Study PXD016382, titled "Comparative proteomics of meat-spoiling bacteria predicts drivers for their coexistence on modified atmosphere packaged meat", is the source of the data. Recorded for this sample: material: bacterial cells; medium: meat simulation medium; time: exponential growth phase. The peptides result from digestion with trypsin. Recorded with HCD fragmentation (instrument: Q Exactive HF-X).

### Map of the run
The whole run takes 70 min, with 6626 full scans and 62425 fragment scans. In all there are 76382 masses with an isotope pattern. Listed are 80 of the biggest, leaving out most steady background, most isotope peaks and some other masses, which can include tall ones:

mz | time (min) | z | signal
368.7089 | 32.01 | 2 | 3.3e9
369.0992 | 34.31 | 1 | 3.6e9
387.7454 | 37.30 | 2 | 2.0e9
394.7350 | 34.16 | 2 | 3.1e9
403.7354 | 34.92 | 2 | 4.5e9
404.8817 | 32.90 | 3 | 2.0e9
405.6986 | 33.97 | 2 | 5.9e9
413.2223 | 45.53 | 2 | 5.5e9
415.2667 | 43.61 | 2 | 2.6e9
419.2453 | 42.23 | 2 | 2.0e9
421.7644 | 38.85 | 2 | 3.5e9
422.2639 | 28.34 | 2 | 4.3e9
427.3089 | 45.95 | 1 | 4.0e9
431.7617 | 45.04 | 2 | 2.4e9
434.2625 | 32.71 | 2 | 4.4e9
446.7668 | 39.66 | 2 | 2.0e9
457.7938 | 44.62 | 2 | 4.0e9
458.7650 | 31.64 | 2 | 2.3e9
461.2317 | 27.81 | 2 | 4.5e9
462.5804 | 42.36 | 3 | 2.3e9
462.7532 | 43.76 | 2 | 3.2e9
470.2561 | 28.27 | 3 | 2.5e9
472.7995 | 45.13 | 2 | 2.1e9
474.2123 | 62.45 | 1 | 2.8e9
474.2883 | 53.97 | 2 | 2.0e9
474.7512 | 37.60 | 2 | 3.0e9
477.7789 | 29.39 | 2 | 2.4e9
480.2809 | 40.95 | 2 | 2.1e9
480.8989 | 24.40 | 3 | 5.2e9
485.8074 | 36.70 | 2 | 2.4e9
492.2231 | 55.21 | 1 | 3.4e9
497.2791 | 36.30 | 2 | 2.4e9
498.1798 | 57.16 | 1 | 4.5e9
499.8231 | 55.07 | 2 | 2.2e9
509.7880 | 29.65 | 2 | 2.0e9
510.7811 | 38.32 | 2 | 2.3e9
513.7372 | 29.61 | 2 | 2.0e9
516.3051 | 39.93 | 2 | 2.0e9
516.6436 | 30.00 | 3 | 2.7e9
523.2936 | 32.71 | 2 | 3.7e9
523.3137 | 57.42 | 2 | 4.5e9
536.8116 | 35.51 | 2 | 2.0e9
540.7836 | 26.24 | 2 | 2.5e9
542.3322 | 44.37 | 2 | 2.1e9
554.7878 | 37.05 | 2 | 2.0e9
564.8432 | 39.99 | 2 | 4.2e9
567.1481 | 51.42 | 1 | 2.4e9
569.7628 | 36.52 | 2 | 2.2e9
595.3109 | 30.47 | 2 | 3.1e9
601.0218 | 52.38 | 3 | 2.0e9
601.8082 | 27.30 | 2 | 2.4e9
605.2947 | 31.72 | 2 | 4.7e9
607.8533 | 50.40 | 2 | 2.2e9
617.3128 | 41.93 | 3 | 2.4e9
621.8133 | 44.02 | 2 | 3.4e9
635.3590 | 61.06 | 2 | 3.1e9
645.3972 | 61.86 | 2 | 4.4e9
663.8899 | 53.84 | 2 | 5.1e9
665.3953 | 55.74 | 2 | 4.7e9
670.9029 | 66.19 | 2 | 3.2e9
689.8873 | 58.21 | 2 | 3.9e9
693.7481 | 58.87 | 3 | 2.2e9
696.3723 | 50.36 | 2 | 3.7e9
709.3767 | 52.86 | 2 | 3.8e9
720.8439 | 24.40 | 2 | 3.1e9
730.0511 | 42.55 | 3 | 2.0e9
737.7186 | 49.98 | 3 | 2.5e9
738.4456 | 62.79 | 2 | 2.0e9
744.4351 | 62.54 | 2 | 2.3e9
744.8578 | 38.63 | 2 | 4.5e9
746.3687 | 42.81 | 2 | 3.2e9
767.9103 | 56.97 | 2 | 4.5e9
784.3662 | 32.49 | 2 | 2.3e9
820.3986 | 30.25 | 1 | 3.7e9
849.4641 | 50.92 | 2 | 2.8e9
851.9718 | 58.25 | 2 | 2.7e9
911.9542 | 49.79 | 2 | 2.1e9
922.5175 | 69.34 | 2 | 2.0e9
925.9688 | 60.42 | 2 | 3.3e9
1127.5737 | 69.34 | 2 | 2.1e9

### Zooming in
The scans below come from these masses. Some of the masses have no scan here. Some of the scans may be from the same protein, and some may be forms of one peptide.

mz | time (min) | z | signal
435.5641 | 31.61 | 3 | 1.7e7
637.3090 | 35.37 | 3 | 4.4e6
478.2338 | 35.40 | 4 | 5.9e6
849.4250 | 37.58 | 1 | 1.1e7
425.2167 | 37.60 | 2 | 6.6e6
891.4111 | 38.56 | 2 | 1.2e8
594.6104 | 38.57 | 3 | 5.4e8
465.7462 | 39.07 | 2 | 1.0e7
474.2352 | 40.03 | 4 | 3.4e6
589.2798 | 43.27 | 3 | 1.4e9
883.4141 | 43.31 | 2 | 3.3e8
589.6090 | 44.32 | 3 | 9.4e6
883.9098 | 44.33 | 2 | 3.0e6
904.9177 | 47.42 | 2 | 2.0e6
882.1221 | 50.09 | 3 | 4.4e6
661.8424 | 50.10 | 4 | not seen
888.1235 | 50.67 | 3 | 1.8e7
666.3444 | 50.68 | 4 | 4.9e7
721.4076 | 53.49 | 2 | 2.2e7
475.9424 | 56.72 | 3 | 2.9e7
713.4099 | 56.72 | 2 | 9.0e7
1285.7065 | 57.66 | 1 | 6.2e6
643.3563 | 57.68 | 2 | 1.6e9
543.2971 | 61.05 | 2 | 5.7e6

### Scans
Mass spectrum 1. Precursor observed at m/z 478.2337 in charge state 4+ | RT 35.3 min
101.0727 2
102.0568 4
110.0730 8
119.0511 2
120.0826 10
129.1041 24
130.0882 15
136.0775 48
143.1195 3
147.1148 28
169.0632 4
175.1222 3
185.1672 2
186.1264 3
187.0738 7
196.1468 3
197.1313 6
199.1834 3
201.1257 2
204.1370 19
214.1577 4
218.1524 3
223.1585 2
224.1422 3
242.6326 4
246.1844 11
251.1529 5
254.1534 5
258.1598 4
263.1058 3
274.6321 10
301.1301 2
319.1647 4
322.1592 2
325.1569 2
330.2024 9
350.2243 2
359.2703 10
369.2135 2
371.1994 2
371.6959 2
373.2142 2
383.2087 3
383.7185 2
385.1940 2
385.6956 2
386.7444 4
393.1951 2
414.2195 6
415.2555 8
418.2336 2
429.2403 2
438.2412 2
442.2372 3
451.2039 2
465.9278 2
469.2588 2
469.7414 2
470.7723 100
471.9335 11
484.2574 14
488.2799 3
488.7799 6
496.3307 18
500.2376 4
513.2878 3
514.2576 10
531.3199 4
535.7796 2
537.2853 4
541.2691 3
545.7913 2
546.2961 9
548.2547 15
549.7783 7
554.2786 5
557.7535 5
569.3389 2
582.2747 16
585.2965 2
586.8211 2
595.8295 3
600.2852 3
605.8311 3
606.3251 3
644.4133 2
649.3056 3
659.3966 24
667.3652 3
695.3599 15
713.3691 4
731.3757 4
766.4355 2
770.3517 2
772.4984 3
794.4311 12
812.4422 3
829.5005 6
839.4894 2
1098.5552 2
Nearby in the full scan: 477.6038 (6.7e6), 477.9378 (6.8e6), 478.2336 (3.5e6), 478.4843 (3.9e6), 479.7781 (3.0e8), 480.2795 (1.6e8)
Fragment annotation: y1 (175.1222), y2 (322.1592), y3 (451.2039), y4 (548.2547), y4^2 (274.6321), y5 (649.3056), y5^2 (325.1569), b7^2 (383.2087), b9^2 (514.2576), b10 (1098.5552), b10^2 (549.7783), y2-CH4SO (258.1598), y4-CH4SO (484.2574), y4-CH4SO^2 (242.6326), b10-NH3^2 (541.2691), Imm-Q (101.0727), Imm-E (102.0568), Imm-H (110.0730), Imm-F (120.0826), Imm-Y (136.0775)
Potential peptides:
- KTHNQGVFDAYTPEM[+15.9949]R - secure, 99%

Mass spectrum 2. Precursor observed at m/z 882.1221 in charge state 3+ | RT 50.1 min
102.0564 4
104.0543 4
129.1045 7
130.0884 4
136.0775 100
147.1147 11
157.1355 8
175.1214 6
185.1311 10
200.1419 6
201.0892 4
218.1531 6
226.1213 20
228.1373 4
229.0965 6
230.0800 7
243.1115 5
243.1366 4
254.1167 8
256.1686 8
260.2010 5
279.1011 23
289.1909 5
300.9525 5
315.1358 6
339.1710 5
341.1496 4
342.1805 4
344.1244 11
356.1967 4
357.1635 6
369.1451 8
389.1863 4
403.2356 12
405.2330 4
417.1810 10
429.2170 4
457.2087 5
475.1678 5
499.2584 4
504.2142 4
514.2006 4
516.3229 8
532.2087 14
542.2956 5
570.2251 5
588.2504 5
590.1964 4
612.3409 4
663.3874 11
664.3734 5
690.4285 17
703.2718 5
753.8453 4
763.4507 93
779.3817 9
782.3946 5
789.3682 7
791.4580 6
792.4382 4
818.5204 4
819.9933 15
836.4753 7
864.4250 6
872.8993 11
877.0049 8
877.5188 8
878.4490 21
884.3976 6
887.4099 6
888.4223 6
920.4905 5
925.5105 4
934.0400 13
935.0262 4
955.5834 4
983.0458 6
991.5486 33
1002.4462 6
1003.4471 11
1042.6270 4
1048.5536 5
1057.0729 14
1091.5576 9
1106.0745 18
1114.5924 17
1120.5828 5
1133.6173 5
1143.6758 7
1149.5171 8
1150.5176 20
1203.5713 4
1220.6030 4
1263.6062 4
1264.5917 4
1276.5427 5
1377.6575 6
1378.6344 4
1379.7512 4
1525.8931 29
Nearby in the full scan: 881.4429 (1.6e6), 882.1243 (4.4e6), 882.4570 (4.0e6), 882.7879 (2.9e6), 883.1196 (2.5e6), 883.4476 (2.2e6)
Fragment annotation: y1 (147.1147), y2 (260.2010), y6 (690.4285), y7 (818.5204), y8 (955.5834), y9 (1042.6270), y10 (1143.6758), y14 (1525.8931), y14^2 (763.4507), y15^2 (819.9933), y16^2 (877.0049), y17^2 (934.0400), y18^2 (991.5486), y19^2 (1057.0729), y20^2 (1114.5924), b3 (254.1167), b4 (417.1810), b5 (532.2087), y1-H2O (129.1045), y1-NH3 (130.0884), y18-NH3^2 (983.0458), y19-NH3^2 (1048.5536), y20-NH3^2 (1106.0745), b5-H2O (514.2006), a3 (226.1213), a4 (389.1863), a5 (504.2142), int. NI-CO (200.1419), int. NI (228.1373), int. NN (229.0965), int. DN (230.0800), int. YD (279.1011), int. NNI (342.1805), int. DNN (344.1244), int. DNNI (457.2087), int. MDNN (475.1678), Imm-M (104.0543), Imm-Y (136.0775)
Potential peptides:
- N[-17.0265]GVYDMDNNIPATITSHKPGYLIK - favoured, 70%

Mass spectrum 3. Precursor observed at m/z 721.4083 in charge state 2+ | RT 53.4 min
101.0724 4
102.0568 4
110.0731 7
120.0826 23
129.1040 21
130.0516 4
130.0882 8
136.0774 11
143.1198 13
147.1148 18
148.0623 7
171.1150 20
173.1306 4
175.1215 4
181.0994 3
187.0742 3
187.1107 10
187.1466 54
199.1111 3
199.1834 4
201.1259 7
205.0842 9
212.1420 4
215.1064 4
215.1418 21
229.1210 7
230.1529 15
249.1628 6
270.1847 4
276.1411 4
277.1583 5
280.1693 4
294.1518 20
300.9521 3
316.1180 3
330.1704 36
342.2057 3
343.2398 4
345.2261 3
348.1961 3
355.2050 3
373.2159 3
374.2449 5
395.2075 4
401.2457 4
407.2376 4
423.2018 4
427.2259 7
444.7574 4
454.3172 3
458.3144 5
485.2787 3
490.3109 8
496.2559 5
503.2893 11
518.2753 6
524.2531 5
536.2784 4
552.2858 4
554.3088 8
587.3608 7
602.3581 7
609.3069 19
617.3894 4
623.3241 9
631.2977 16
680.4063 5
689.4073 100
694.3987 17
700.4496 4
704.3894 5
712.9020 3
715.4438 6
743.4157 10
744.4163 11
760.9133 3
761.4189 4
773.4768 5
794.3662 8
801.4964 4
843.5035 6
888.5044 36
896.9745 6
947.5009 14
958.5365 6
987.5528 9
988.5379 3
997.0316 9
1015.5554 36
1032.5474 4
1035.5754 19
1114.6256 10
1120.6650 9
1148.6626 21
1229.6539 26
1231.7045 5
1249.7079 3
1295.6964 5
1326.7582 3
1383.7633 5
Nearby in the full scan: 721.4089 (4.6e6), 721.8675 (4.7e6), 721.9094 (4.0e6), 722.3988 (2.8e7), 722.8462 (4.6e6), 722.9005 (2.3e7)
Fragment annotation: y1 (147.1148), y2 (294.1518), y3 (407.2376), y4 (554.3088), b4 (454.3172), b5 (617.3894), b7 (773.4768), b8 (888.5044), b8^2 (444.7574), b9 (1035.5754), b10 (1148.6626), b11 (1295.6964), y1-H2O (129.1040), y1-NH3 (130.0882), y2-CH4SO (230.1529), y2-H2O (276.1411), y3-CH4SO (343.2398), y4-CH4SO (490.3109), b11-CH4SO (1231.7045), a10 (1120.6650), prec-CH4SO^2 (689.4073), Imm-F (120.0826), Imm-Y (136.0774)
Potential peptides:
- RIALYGVDFLM[+15.9949]K - secure, 99%
Apparently also in the isolation window: VAVTGQSHGPELGETIELLGR [z=3] - b2 (171.1150), y1 (175.1215), b3 (270.1847), y3 (345.2261), y4 (458.3144), y5 (587.3608), y7 (801.4964), y9 (987.5528), y13 (1383.7633)

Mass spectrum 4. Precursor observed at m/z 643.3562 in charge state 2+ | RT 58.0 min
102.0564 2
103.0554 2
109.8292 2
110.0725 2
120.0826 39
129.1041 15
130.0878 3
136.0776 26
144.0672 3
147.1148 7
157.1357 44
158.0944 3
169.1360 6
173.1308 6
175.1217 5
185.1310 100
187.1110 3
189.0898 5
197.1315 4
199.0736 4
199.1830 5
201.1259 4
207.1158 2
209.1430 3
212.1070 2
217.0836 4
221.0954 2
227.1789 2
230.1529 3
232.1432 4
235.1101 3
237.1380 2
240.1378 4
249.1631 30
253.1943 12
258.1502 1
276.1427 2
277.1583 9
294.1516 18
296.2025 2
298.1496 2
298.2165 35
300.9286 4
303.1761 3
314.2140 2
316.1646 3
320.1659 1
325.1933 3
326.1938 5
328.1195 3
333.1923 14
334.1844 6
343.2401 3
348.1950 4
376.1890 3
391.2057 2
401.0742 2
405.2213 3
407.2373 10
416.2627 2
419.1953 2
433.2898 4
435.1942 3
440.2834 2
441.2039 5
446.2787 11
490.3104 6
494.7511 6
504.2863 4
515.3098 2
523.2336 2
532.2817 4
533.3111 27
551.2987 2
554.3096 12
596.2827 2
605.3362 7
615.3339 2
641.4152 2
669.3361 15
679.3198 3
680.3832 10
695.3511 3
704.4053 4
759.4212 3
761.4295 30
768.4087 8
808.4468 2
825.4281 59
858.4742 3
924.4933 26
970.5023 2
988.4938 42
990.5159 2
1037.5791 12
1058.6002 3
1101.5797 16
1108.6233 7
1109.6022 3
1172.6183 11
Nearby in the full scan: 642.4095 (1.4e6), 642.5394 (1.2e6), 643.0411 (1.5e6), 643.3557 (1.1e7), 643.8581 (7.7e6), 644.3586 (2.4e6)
Against scan 3, this peptide measures about 156.10 Da lighter. The peaks in common include that scan's y1, y2, y3 and y4. Shifted by that mass: scan 3's b4 to 298.2165 (b3 here).
Fragment annotation: y1 (147.1148), y2 (294.1516), y3 (407.2373), y4 (554.3096), y5 (669.3361), y6 (768.4087), y7 (825.4281), y8 (988.4938), y8^2 (494.7511), y9 (1101.5797), y9^2 (551.2987), y10 (1172.6183), b2 (185.1310), b3 (298.2165), y1-H2O (129.1041), y1-NH3 (130.0878), y2-CH4SO (230.1529), y2-H2O (276.1427), y3-CH4SO (343.2401), y4-CH4SO (490.3104), y5-CH4SO (605.3362), y6-CH4SO (704.4053), y6-NH3^2 (376.1890), y7-CH4SO (761.4295), y8-CH4SO (924.4933), y9-CH4SO (1037.5791), y10-CH4SO (1108.6233), a2 (157.1357), int. YG (221.0954), int. LY-CO (249.1631), int. LY (277.1583), int. YGV (320.1659), int. ALY (348.1950), int. ALYG (405.2213), int. GVDF (419.1953), int. YGVD (435.1942), Imm-F (120.0826), Imm-Y (136.0776)
Potential peptides:
- IALYGVDFLM[+15.9949]K - secure, 99%

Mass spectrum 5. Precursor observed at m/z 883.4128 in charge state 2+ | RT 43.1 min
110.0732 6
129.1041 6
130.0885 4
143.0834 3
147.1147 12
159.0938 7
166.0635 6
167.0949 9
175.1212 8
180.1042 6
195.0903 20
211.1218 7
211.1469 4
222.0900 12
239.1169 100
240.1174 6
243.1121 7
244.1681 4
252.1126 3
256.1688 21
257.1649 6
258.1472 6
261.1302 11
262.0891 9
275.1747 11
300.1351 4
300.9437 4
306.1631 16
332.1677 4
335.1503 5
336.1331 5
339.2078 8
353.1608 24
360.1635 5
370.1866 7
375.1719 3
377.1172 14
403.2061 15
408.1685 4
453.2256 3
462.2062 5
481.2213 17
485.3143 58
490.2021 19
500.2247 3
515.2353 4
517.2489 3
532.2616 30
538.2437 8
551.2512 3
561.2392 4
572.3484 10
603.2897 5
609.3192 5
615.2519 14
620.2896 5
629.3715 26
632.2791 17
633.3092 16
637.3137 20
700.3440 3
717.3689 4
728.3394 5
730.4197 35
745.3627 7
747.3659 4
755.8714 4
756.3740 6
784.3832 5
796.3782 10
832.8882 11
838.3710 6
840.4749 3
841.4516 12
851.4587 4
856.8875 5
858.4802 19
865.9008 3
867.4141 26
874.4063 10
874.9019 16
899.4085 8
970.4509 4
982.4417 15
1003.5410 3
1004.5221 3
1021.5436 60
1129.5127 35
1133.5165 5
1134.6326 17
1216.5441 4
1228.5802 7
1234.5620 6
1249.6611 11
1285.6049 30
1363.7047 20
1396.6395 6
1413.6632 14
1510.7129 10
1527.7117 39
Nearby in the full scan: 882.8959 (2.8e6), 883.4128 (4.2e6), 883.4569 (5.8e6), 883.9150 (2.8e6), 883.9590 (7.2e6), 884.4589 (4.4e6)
Fragment annotation: y1 (175.1212), y2 (306.1631), y4 (532.2616), y5 (633.3092), y6 (796.3782), y7 (867.4141), y8 (982.4417), y9 (1129.5127), y10 (1228.5802), y11 (1285.6049), y12 (1413.6632), y13 (1527.7117), y14^2 (832.8882), b2 (239.1169), b3 (353.1608), b4 (481.2213), b5 (538.2437), b6 (637.3137), b7 (784.3832), b8 (899.4085), b9 (970.4509), b10 (1133.5165), b11 (1234.5620), y4-NH3 (515.2353), y12-NH3 (1396.6395), b3-H2O (335.1503), b3-NH3 (336.1331), b6-NH3 (620.2896), b11-H2O (1216.5441), a2 (211.1218), a4 (453.2256), a6 (609.3192), prec-H2O^2 (874.4063), prec-NH3^2 (874.9019), int. NQ (243.1121), int. HN (252.1126), int. NQG (300.1351), Imm-H (110.0732), b2 13C (240.1174)
Potential peptides:
- THNQGVFDAYTPEMR - secure, 99%

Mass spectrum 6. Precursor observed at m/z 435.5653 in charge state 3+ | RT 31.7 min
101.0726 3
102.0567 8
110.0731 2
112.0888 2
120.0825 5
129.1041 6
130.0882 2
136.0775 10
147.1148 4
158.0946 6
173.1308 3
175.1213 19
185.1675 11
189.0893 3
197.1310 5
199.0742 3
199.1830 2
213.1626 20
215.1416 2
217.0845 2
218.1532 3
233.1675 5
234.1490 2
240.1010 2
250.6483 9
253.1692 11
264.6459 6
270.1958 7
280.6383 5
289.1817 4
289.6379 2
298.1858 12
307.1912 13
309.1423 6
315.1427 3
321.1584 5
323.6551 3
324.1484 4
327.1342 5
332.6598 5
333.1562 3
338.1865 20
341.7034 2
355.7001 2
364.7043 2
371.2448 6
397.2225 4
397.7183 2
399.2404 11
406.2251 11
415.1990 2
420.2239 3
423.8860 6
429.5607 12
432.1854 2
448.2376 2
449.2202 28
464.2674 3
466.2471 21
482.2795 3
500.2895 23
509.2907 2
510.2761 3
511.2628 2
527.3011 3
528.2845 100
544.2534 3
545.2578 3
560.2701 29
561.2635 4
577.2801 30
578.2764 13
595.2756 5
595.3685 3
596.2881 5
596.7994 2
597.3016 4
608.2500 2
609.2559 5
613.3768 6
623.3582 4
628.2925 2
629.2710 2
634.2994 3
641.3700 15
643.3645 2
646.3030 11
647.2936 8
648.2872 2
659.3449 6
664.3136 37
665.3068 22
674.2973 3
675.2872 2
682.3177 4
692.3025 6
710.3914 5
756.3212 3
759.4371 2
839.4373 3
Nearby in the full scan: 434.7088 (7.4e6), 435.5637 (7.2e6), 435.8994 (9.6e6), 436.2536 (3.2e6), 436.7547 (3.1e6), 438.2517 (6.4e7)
Fragment annotation: y1 (175.1213), y2 (338.1865), y3 (466.2471), y4 (577.2801), y5 (664.3136), y5^2 (332.6598), b2 (270.1958), b3 (399.2404), b4 (528.2845), b4^2 (264.6459), b5 (641.3700), b6^2 (364.7043), b7 (839.4373), b7^2 (420.2239), y1-NH3 (158.0946), y2-NH3 (321.1584), y3-H2O (448.2376), y3-NH3 (449.2202), y5-H2O (646.3030), y5-H2O^2 (323.6551), y5-NH3^2 (324.1484), b2-NH3 (253.1692), b4-H2O (510.2761), b4-NH3 (511.2628), b5-H2O (623.3582), b6-H2O (710.3914), b6-H2O^2 (355.7001), a3 (371.2448), a4 (500.2895), a5 (613.3768), prec-H2O^3 (429.5607), int. SE[-18.0106] (199.0742), int. E[-18.0106]Q (240.1010), int. SE[-18.0106]Q (327.1342), int. REE (415.1990), Imm-Q (101.0726), Imm-E (102.0567), Imm-R-NH3 (112.0888), Imm-Y (136.0775)
Potential peptides:
- LREEISE[-18.0106]QYR - uncertain, 60%
- LREEIS[-18.0106]EQYR - outside chance, 25%

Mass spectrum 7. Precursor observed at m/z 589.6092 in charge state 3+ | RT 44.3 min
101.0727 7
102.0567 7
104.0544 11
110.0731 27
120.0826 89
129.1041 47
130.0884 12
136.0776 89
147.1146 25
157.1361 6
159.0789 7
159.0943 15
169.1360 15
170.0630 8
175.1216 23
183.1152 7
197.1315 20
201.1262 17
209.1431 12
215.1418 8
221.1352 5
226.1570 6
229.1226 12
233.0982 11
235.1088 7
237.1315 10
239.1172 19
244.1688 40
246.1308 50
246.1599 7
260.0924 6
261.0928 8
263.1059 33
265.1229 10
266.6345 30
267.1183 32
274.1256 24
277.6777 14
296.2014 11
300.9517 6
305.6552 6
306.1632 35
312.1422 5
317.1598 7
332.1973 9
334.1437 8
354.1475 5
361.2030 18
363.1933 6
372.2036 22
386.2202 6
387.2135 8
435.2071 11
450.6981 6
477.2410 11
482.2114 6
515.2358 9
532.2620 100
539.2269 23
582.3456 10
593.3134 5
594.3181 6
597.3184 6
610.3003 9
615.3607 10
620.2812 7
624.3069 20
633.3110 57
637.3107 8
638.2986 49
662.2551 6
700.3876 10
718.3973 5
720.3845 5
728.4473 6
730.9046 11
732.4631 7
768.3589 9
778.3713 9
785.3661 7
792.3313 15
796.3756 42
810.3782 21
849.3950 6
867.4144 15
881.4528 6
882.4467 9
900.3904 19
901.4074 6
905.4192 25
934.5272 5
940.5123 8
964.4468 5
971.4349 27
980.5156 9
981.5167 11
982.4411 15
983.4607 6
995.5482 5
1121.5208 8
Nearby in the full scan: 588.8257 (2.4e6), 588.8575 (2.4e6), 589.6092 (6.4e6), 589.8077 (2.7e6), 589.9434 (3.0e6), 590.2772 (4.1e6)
Relative to scan 5, the neutral mass is about 0.99 Da heavier. Recurring here: that scan's b2, y1, y2, y4, y5, y6, y7 and y8. Shifted by that mass: scan 5's b3 to 354.1475, b4 to 482.2114, b5 to 539.2269, b6 to 638.2986, b7 to 785.3661.
Fragment annotation: y1 (175.1216), y2 (306.1632), y3 (435.2071), y4 (532.2620), y4^2 (266.6345), y5 (633.3110), y5^2 (317.1598), y6 (796.3756), y7 (867.4144), y8 (982.4411), b2 (239.1172), b3 (354.1475), b4 (482.2114), b5 (539.2269), b6 (638.2986), b7 (785.3661), b8 (900.3904), b8^2 (450.6981), b9 (971.4349), y4-NH3 (515.2358), y6-H2O (778.3713), y7-H2O (849.3950), b6-H2O (620.2812), a6 (610.3003), int. EM-CO (233.0982), int. AY (235.1088), int. EM (261.0928), int. FD (263.1059), int. YT (265.1229), int. FDA (334.1437), Imm-Q (101.0727), Imm-E (102.0567), Imm-M (104.0544), Imm-H (110.0731), Imm-F (120.0826), Imm-Y (136.0776)
Potential peptides:
- THN[+0.9840]QGVFDAYTPEMR - secure, 98%

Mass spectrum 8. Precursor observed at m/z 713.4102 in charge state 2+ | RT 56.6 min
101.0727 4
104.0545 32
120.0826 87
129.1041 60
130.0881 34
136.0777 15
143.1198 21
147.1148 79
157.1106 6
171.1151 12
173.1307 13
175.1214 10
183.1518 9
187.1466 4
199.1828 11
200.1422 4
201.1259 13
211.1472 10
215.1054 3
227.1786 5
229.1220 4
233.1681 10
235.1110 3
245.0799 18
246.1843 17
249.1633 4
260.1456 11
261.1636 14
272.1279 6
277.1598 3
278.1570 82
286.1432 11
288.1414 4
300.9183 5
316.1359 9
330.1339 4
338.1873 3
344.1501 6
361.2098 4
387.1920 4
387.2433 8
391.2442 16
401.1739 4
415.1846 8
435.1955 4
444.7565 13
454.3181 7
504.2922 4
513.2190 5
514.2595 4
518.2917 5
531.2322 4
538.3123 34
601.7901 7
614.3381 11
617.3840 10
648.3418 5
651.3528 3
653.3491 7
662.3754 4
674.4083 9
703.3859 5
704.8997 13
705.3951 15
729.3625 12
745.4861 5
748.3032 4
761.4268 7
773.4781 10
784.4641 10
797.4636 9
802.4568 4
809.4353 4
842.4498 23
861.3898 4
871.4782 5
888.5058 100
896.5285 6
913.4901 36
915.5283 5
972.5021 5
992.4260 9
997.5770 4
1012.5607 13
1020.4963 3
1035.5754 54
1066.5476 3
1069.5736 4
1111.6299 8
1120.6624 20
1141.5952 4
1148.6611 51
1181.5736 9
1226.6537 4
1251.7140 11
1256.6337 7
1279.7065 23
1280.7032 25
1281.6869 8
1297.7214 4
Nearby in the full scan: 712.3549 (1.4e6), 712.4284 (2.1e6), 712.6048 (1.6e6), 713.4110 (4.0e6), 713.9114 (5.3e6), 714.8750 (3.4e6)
Against scan 3, this peptide measures about 16.00 Da lighter. Shared peaks include scan 3's b4, b5, b7, b8, b8^2, b9, b10 and y1. Shifted by that mass: that scan's b11 to 1279.7065, y2 to 278.1570, y3 to 391.2442, y4 to 538.3123.
Fragment annotation: y1 (147.1148), y2 (278.1570), y3 (391.2442), y4 (538.3123), y7 (809.4353), y8 (972.5021), b4 (454.3181), b5 (617.3840), b6 (674.4083), b7 (773.4781), b7^2 (387.2433), b8 (888.5058), b8^2 (444.7565), b9 (1035.5754), b9^2 (518.2917), b10 (1148.6611), b11 (1279.7065), y1-H2O (129.1041), y1-NH3 (130.0881), y2-H2O (260.1456), b8-NH3 (871.4782), a7 (745.4861), a10 (1120.6624), a11 (1251.7140), prec-NH3^2 (704.8997), int. VD (215.1054), int. FL-CO (233.1681), int. LY-CO (249.1633), int. FL (261.1636), int. GVD (272.1279), int. LY (277.1598), int. YGVD (435.1955), Imm-M (104.0545), Imm-F (120.0826), Imm-Y (136.0777), prec-NH3^2 13C (705.3951), b11 13C (1280.7032)
Potential peptides:
- RIALYGVDFLMK - secure, 99%
Apparently also in the isolation window: GIDEVALDYIYR [z=2] - b2 (171.1151), y1 (175.1214), b3 (286.1432), y2 (338.1873), b4 (415.1846), b5 (514.2595), y4 (614.3381), y5 (729.3625), y6 (842.4498), y7 (913.4901), y8 (1012.5607), y10 (1256.6337)

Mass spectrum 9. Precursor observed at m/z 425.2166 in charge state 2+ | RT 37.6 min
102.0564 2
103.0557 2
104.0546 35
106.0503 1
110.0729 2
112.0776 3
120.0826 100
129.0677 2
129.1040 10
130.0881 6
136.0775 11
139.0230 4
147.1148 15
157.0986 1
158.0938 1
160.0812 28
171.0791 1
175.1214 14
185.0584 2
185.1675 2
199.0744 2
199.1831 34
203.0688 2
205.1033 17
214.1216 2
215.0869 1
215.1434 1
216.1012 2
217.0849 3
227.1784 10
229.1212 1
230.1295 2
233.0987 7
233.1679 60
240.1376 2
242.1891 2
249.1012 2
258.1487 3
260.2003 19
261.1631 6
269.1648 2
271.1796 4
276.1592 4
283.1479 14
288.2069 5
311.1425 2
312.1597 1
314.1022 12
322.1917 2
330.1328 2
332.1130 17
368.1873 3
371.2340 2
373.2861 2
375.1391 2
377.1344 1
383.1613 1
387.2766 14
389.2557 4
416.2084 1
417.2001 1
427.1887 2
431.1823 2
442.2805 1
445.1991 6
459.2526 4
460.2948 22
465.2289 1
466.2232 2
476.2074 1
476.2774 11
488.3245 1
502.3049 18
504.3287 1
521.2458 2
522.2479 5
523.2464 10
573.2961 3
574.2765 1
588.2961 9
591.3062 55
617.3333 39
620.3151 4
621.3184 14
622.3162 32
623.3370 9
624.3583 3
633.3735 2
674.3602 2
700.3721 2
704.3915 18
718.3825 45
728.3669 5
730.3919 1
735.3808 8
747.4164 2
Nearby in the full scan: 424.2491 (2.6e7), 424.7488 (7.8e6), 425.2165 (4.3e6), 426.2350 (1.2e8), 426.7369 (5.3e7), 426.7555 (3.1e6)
Fragment annotation: y1 (175.1214), y2 (288.2069), y3 (387.2766), y4 (502.3049), y5 (617.3333), y6 (718.3825), b2 (233.0987), y1-NH3 (158.0938), y2-NH3 (271.1796), y6-H2O (700.3721), b2-H2O (215.0869), a2 (205.1033), prec-H2O^2 (416.2084), int. TDD-H2O (314.1022), int. DDV (330.1328), int. TDD (332.1130), int. TDDV (431.1823), Imm-M (104.0546)
Potential peptides:
- MTDDVIR - secure, 99%

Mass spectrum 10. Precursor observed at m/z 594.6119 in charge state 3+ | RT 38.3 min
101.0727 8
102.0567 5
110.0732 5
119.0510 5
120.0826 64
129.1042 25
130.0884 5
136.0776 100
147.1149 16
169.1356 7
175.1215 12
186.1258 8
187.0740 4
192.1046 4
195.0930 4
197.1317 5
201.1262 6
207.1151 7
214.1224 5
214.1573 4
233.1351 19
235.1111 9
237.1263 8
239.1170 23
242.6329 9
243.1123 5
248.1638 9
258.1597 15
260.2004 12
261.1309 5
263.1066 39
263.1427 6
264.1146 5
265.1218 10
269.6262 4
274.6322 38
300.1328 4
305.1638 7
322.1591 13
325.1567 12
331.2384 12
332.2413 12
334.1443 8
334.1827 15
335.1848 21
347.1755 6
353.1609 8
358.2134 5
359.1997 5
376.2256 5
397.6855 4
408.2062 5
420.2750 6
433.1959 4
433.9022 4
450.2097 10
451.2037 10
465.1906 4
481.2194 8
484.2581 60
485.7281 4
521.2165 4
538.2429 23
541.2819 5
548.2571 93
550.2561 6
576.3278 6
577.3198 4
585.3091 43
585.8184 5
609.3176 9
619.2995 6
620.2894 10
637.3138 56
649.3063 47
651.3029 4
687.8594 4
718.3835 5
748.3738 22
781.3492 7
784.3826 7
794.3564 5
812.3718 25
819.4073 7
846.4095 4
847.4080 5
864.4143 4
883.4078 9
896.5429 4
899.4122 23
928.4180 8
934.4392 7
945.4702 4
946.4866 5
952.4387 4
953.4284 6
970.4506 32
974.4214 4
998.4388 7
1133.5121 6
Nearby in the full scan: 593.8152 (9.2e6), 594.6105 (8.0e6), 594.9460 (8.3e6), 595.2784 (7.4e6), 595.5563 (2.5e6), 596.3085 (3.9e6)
Relative to scan 5, the neutral mass is about 16.00 Da heavier. The peaks in common include that scan's b4, b5, b6, b7, b8, b9, b10 and y1. Shifted by that mass: scan 5's y2 to 322.1591, y4 to 548.2571, y5 to 649.3063, y6 to 812.3718, y7 to 883.4078.
Fragment annotation: y1 (175.1215), y2 (322.1591), y3 (451.2037), y4 (548.2571), y4^2 (274.6322), y5 (649.3063), y5^2 (325.1567), y6 (812.3718), y7 (883.4078), y8 (998.4388), y11^2 (651.3029), b2 (239.1170), b3 (353.1609), b4 (481.2194), b5 (538.2429), b5^2 (269.6262), b6 (637.3138), b7 (784.3826), b8 (899.4122), b8^2 (450.2097), b9 (970.4506), b9^2 (485.7281), b10 (1133.5121), y2-CH4SO (258.1597), y3-H2O (433.1959), y4-CH4SO (484.2581), y4-CH4SO^2 (242.6329), y5-CH4SO (585.3091), y6-CH4SO (748.3738), y6-H2O (794.3564), y6-H2O^2 (397.6855), y7-CH4SO (819.4073), y8-CH4SO (934.4392), b5-NH3 (521.2165), b6-H2O (619.2995), b6-NH3 (620.2894), b9-H2O (952.4387), b9-NH3 (953.4284), a6 (609.3176), int. DA (187.0740), int. AY-CO (207.1151), int. AY (235.1111), int. YT-CO (237.1263), int. NQ (243.1123), int. FD (263.1066), int. YT (265.1218), int. NQG (300.1328), int. FDA (334.1443), Imm-Q (101.0727), Imm-E (102.0567), Imm-H (110.0732), Imm-F (120.0826), Imm-Y (136.0776)
Potential peptides:
- THNQGVFDAYTPEM[+15.9949]R - secure, 99%

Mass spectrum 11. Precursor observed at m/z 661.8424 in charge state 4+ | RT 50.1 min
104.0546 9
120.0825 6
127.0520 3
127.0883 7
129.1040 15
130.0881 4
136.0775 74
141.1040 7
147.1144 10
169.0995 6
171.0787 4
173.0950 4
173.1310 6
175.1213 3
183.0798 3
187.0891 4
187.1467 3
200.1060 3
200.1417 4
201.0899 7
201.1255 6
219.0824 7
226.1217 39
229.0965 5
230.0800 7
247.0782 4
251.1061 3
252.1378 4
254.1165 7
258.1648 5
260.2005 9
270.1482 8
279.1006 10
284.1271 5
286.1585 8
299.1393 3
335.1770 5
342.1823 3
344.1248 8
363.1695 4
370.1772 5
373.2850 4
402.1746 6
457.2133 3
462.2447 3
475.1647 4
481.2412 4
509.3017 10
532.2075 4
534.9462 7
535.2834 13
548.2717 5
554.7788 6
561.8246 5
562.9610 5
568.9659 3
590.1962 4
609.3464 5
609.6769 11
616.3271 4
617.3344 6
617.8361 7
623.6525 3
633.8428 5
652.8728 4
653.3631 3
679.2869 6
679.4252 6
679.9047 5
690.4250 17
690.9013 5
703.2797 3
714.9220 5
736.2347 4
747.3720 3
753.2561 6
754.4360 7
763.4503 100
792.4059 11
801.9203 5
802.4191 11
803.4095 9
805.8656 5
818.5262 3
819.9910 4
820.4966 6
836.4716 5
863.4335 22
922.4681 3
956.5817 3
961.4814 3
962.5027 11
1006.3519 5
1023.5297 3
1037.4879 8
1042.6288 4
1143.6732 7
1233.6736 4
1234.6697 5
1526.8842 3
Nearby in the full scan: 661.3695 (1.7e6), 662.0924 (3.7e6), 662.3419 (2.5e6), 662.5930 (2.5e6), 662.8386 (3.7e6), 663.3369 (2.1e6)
Fragment annotation: y1 (147.1144), y2 (260.2005), y3 (373.2850), y3^2 (187.1467), y6 (690.4250), y7 (818.5262), y10 (1143.6732), y13^2 (714.9220), y14^2 (763.4503), y14^3 (509.3017), y15^2 (819.9910), b3 (254.1165), b5 (532.2075), y1-H2O (129.1040), y1-NH3 (130.0881), y14-H2O^2 (754.4360), a2 (127.0520), a3 (226.1217), int. PA-CO (141.1040), int. PA (169.0995), int. AT (173.0950), int. DM-CO (219.0824), int. NN (229.0965), int. DN (230.0800), int. DM (247.0782), int. YD-CO (251.1061), int. PAT-H2O (252.1378), int. PAT (270.1482), int. YD (279.1006), int. NNI (342.1823), int. DNN (344.1248), int. MDNN (475.1647), Imm-M (104.0546), Imm-Y (136.0775), y15^2 13C (820.4966)
Potential peptides:
- N[-17.0265]GVYDMDNNIPATITSHKPGYLIK - outside chance, 25%
- NGVYDMDN[-17.0265]NIPATITSHKPGYLIK - outside chance, 5%
- NGVYDMDNN[-17.0265]IPATITSHKPGYLIK - outside chance, 5%

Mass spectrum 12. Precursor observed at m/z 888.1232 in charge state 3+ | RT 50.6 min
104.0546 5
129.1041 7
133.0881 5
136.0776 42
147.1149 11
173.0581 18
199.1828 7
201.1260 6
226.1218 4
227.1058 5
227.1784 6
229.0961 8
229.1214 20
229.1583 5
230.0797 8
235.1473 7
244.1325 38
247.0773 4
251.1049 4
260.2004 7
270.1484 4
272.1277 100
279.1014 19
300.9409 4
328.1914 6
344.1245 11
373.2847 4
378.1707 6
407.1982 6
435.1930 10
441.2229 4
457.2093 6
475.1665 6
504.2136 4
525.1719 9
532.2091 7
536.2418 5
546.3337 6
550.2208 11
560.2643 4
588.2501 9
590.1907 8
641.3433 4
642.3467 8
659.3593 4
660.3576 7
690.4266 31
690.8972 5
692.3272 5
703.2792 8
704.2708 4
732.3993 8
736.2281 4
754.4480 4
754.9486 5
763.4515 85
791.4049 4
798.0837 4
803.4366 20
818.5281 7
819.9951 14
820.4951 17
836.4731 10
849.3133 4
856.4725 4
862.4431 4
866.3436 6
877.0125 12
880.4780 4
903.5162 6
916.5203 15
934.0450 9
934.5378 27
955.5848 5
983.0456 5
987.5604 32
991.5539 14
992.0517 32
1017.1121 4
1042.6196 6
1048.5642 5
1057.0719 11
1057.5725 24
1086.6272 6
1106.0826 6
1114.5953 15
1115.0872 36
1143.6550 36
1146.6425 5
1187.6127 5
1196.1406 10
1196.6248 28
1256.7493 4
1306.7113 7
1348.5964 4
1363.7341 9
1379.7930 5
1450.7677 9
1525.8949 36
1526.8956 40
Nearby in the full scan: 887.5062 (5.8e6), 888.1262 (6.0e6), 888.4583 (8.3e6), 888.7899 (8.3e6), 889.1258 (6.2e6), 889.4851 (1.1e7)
Fragment annotation: y1 (147.1149), y2 (260.2004), y3 (373.2847), y6 (690.4266), y7 (818.5281), y8 (955.5848), y9 (1042.6196), y11 (1256.7493), y14 (1525.8949), y14^2 (763.4515), y15^2 (819.9951), y16^2 (877.0125), y17^2 (934.0450), y18^2 (991.5539), y19^2 (1057.0719), y20^2 (1114.5953), b2 (173.0581), b3 (272.1277), b4 (435.1930), b5 (550.2208), y1-H2O (129.1041), y14-H2O^2 (754.4480), y18-NH3^2 (983.0456), y19-NH3^2 (1048.5642), y20-NH3^2 (1106.0826), y21-NH3^2 (1187.6127), b5-H2O (532.2091), a3 (244.1325), a4 (407.1982), int. LI-CO (199.1828), int. LI (227.1784), int. NN (229.0961), int. DN (230.0797), int. DM (247.0773), int. YD-CO (251.1049), int. PAT (270.1484), int. YD (279.1014), int. DNN (344.1245), int. VYD (378.1707), int. DNNI (457.2093), int. MDNN (475.1665), int. YDMD (525.1719), Imm-M (104.0546), Imm-Y (136.0776), y14-H2O^2 13C (754.9486), y15^2 13C (820.4951), y18^2 13C (992.0517), y19^2 13C (1057.5725), y20^2 13C (1115.0872), y14 13C (1526.8956)
Potential peptides:
- N[+0.9840]GVYDMDNNIPATITSHKPGYLIK - secure, 98%

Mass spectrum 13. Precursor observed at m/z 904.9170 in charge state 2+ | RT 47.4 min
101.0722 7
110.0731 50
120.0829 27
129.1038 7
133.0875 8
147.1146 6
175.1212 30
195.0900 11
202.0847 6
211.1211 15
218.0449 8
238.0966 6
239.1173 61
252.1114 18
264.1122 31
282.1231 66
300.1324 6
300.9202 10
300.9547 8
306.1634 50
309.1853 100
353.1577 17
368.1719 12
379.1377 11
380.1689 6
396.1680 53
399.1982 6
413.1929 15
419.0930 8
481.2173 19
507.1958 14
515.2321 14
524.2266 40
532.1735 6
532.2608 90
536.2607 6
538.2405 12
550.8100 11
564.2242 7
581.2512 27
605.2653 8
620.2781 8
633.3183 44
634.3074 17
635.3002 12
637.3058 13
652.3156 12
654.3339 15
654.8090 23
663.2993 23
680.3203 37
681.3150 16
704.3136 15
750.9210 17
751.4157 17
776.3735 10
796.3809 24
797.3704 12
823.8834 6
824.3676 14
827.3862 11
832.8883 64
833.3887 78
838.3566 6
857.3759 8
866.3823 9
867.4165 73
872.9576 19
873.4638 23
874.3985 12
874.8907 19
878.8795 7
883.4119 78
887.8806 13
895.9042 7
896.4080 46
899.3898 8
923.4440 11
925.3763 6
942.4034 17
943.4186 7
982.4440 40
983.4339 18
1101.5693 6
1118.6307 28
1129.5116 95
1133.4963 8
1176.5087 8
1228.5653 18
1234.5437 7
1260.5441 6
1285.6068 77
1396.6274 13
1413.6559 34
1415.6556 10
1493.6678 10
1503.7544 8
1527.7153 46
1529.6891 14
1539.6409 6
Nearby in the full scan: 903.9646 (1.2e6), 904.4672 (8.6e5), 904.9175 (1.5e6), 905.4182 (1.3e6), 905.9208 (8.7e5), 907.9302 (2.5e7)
Compared with scan 5, the neutral mass is about 43.01 Da heavier. The peaks in common include scan 5's y6, y7, y8, y9, y11, y12, y13 and y14^2. Moved by the same mass: that scan's b2 to 282.1231, b3 to 396.1680, b4 to 524.2266, b5 to 581.2512, b6 to 680.3203.
Fragment annotation: y1 (175.1212), y2 (306.1634), y4 (532.2608), y5 (633.3183), y6 (796.3809), y7 (867.4165), y8 (982.4440), y9 (1129.5116), y11 (1285.6068), y12 (1413.6559), y13 (1527.7153), y14^2 (832.8883), b2 (282.1231), b3 (396.1680), b4 (524.2266), b5 (581.2512), b6 (680.3203), b7 (827.3862), b10 (1176.5087), y4-NH3 (515.2321), y11-H2O^2 (634.3074), y12-NH3 (1396.6274), y14-H2O^2 (823.8834), y14-NH3^2 (824.3676), b2-H2O (264.1122), b3-NH3 (379.1377), b4-NH3 (507.1958), b5-NH3 (564.2242), b6-NH3 (663.2993), b11-NH3 (1260.5441), a3 (368.1719), prec-H2O^2 (895.9042), prec-NH3^2 (896.4080), int. HN (252.1114), int. NQG (300.1324), Imm-Q (101.0722), Imm-H (110.0731), Imm-F (120.0829), y14^2 13C (833.3887)
Potential peptides:
- [+43.0058]-THNQGVFDAYTPEMR - probable, 90%

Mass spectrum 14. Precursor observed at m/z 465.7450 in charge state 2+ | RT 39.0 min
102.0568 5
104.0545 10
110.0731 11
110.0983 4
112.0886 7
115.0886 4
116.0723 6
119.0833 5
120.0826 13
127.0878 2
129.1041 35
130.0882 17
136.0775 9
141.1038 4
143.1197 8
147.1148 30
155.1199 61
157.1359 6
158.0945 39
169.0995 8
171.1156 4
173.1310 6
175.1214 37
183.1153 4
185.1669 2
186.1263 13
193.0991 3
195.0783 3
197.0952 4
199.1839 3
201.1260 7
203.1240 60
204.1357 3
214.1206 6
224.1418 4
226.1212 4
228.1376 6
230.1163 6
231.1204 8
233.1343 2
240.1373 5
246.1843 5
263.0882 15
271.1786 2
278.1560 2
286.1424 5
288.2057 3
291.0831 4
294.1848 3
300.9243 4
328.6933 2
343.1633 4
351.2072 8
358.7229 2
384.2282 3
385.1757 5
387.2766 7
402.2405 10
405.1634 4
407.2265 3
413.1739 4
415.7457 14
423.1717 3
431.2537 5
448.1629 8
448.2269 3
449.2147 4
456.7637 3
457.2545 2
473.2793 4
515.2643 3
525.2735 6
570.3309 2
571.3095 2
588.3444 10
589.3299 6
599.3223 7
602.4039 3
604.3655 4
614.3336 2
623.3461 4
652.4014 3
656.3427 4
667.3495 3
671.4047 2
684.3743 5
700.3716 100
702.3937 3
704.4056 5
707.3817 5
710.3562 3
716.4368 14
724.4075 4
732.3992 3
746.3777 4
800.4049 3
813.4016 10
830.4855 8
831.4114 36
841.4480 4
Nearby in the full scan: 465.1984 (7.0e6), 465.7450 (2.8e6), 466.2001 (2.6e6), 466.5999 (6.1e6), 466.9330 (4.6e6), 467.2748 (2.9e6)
Fragment annotation: y1 (175.1214), y2 (288.2057), y3 (387.2766), y5 (599.3223), y6 (700.3716), y7 (831.4114), b2 (231.1204), y1-NH3 (158.0945), y2-NH3 (271.1786), y7-H2O (813.4016), a2 (203.1240), int. TDD[-18.0106]V (413.1739), Imm-M (104.0545), Imm-R-NH3 (112.0886)
Potential peptides:
- VMTDD[-18.0106]VIR - uncertain, 45%
- VMTD[-18.0106]DVIR - uncertain, 45%

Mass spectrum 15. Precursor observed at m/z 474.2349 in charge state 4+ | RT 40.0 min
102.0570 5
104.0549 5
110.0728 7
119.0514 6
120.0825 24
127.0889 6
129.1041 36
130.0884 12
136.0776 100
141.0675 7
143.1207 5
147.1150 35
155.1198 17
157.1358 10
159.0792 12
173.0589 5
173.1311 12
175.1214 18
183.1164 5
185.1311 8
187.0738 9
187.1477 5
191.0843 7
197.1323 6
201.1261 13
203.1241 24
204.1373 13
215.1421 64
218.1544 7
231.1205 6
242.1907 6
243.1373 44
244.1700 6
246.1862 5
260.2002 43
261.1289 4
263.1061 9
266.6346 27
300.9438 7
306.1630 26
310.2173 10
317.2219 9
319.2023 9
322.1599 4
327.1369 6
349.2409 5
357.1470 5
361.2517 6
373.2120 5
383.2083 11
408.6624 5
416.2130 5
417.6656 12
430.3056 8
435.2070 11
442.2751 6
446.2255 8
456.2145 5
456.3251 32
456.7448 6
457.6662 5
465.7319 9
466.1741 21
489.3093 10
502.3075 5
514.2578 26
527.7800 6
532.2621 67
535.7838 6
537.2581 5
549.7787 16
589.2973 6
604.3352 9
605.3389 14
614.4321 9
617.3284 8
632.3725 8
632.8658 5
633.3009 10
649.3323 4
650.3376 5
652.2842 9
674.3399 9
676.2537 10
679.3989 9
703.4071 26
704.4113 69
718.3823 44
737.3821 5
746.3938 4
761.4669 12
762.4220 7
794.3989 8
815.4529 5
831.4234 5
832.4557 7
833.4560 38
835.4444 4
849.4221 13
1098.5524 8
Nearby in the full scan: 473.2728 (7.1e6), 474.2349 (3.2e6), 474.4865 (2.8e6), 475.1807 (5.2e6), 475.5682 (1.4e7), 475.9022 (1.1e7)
Relative to scan 1, this peptide measures about 16.00 Da lighter. The peaks in common include that scan's b7^2, b9^2, b10, b10^2 and y1. Moved by the same mass, divided by the ion's charge: that scan's y2 to 306.1630, y3 to 435.2070, y4 to 532.2621, y4^2 to 266.6346.
Fragment annotation: y1 (175.1214), y2 (306.1630), y3 (435.2070), y4 (532.2621), y4^2 (266.6346), b7^2 (383.2083), b8^2 (456.7448), b9^2 (514.2578), b10 (1098.5524), b10^2 (549.7787), Imm-E (102.0570), Imm-M (104.0549), Imm-H (110.0728), Imm-F (120.0825), Imm-Y (136.0776)
Potential peptides:
- KTHNQGVFDAYTPEMR - secure, 99%

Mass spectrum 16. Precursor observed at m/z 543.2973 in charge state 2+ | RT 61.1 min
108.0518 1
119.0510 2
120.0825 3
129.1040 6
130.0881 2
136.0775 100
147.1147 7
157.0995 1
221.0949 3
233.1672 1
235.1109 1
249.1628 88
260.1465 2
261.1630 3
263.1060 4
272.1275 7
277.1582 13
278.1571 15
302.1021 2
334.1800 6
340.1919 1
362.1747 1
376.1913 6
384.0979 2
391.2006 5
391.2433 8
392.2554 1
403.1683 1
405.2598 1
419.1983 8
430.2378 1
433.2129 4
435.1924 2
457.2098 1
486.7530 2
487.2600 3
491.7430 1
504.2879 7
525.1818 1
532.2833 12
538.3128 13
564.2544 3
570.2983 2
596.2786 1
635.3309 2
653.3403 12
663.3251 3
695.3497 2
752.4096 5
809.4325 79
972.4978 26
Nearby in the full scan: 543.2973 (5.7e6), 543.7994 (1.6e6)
Against scan 8, the neutral mass is about 340.23 Da lighter. Recurring here: scan 8's y1, y2, y3, y4, y7 and y8. Shifted by that mass: that scan's b5 to 277.1582 (b2 here), b6 to 334.1800 (b3 here), b9 to 695.3497 (b6 here).
Fragment annotation: y1 (147.1147), y2 (278.1571), y3 (391.2433), y4 (538.3128), y5 (653.3403), y6 (752.4096), y7 (809.4325), y8 (972.4978), y8^2 (486.7530), b2 (277.1582), b3 (334.1800), b6 (695.3497), y1-H2O (129.1040), y1-NH3 (130.0881), y2-H2O (260.1465), y5-H2O (635.3309), a2 (249.1628), int. GV (157.0995), int. YG (221.0949), int. FL-CO (233.1672), int. DF-CO (235.1109), int. FL (261.1630), int. DF (263.1060), int. GVD (272.1275), int. VDF (362.1747), int. DFL (376.1913), int. GVDF (419.1983), int. YGVD (435.1924), Imm-F (120.0825), Imm-Y (136.0775)
Potential peptides:
- LYGVDFLMK - secure, 99%

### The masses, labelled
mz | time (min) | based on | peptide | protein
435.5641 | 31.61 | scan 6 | LREEISE[-18.0106]QYR (site uncertain) | pflB
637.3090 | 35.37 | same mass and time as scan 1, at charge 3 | KTHNQGVFDAYTPEM[+15.9949]R | pflB
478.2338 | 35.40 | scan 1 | KTHNQGVFDAYTPEM[+15.9949]R | pflB
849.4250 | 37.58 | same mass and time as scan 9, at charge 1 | MTDDVIR | pflB
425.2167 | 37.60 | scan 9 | MTDDVIR | pflB
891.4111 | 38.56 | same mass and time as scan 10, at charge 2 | THNQGVFDAYTPEM[+15.9949]R | pflB
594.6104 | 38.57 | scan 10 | THNQGVFDAYTPEM[+15.9949]R | pflB
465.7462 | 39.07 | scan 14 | VMTDD[-18.0106]VIR (site uncertain) | pflB
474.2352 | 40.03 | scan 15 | KTHNQGVFDAYTPEMR | pflB
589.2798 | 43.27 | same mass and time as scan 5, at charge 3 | THNQGVFDAYTPEMR | pflB
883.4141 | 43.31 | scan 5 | THNQGVFDAYTPEMR | pflB
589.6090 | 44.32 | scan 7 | THN[+0.9840]QGVFDAYTPEMR | pflB
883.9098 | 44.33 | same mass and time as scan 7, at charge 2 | THN[+0.9840]QGVFDAYTPEMR | pflB
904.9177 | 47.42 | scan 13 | [+43.0058]-THNQGVFDAYTPEMR | pflB
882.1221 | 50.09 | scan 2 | N[-17.0265]GVYDMDNNIPATITSHKPGYLIK (uncertain) | pflB, if the peptide is right
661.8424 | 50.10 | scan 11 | N[-17.0265]GVYDMDNNIPATITSHKPGYLIK (only a guess) | pflB, if the peptide is right
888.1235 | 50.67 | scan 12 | N[+0.9840]GVYDMDNNIPATITSHKPGYLIK | pflB
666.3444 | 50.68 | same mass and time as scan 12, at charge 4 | N[+0.9840]GVYDMDNNIPATITSHKPGYLIK | pflB
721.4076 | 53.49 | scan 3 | RIALYGVDFLM[+15.9949]K | pflB
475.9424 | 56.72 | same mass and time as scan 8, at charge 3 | RIALYGVDFLMK | pflB
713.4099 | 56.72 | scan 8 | RIALYGVDFLMK | pflB
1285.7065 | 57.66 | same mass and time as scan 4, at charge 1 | IALYGVDFLM[+15.9949]K | pflB
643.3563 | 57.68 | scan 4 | IALYGVDFLM[+15.9949]K | pflB
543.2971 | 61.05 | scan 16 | LYGVDFLMK | pflB

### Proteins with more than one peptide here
- Scans 1, 3, 4, 5, 6, 7, 8, 9, 10, 12, 13, 14, 15 and 16: 9 peptides of Formate acetyltransferase (pflB, A0AAW9KBM5). These scans cover residues 61-84, 135-150, 176-187 and 200-217 of its 748 residues. Scans 2 and 11 may belong here too.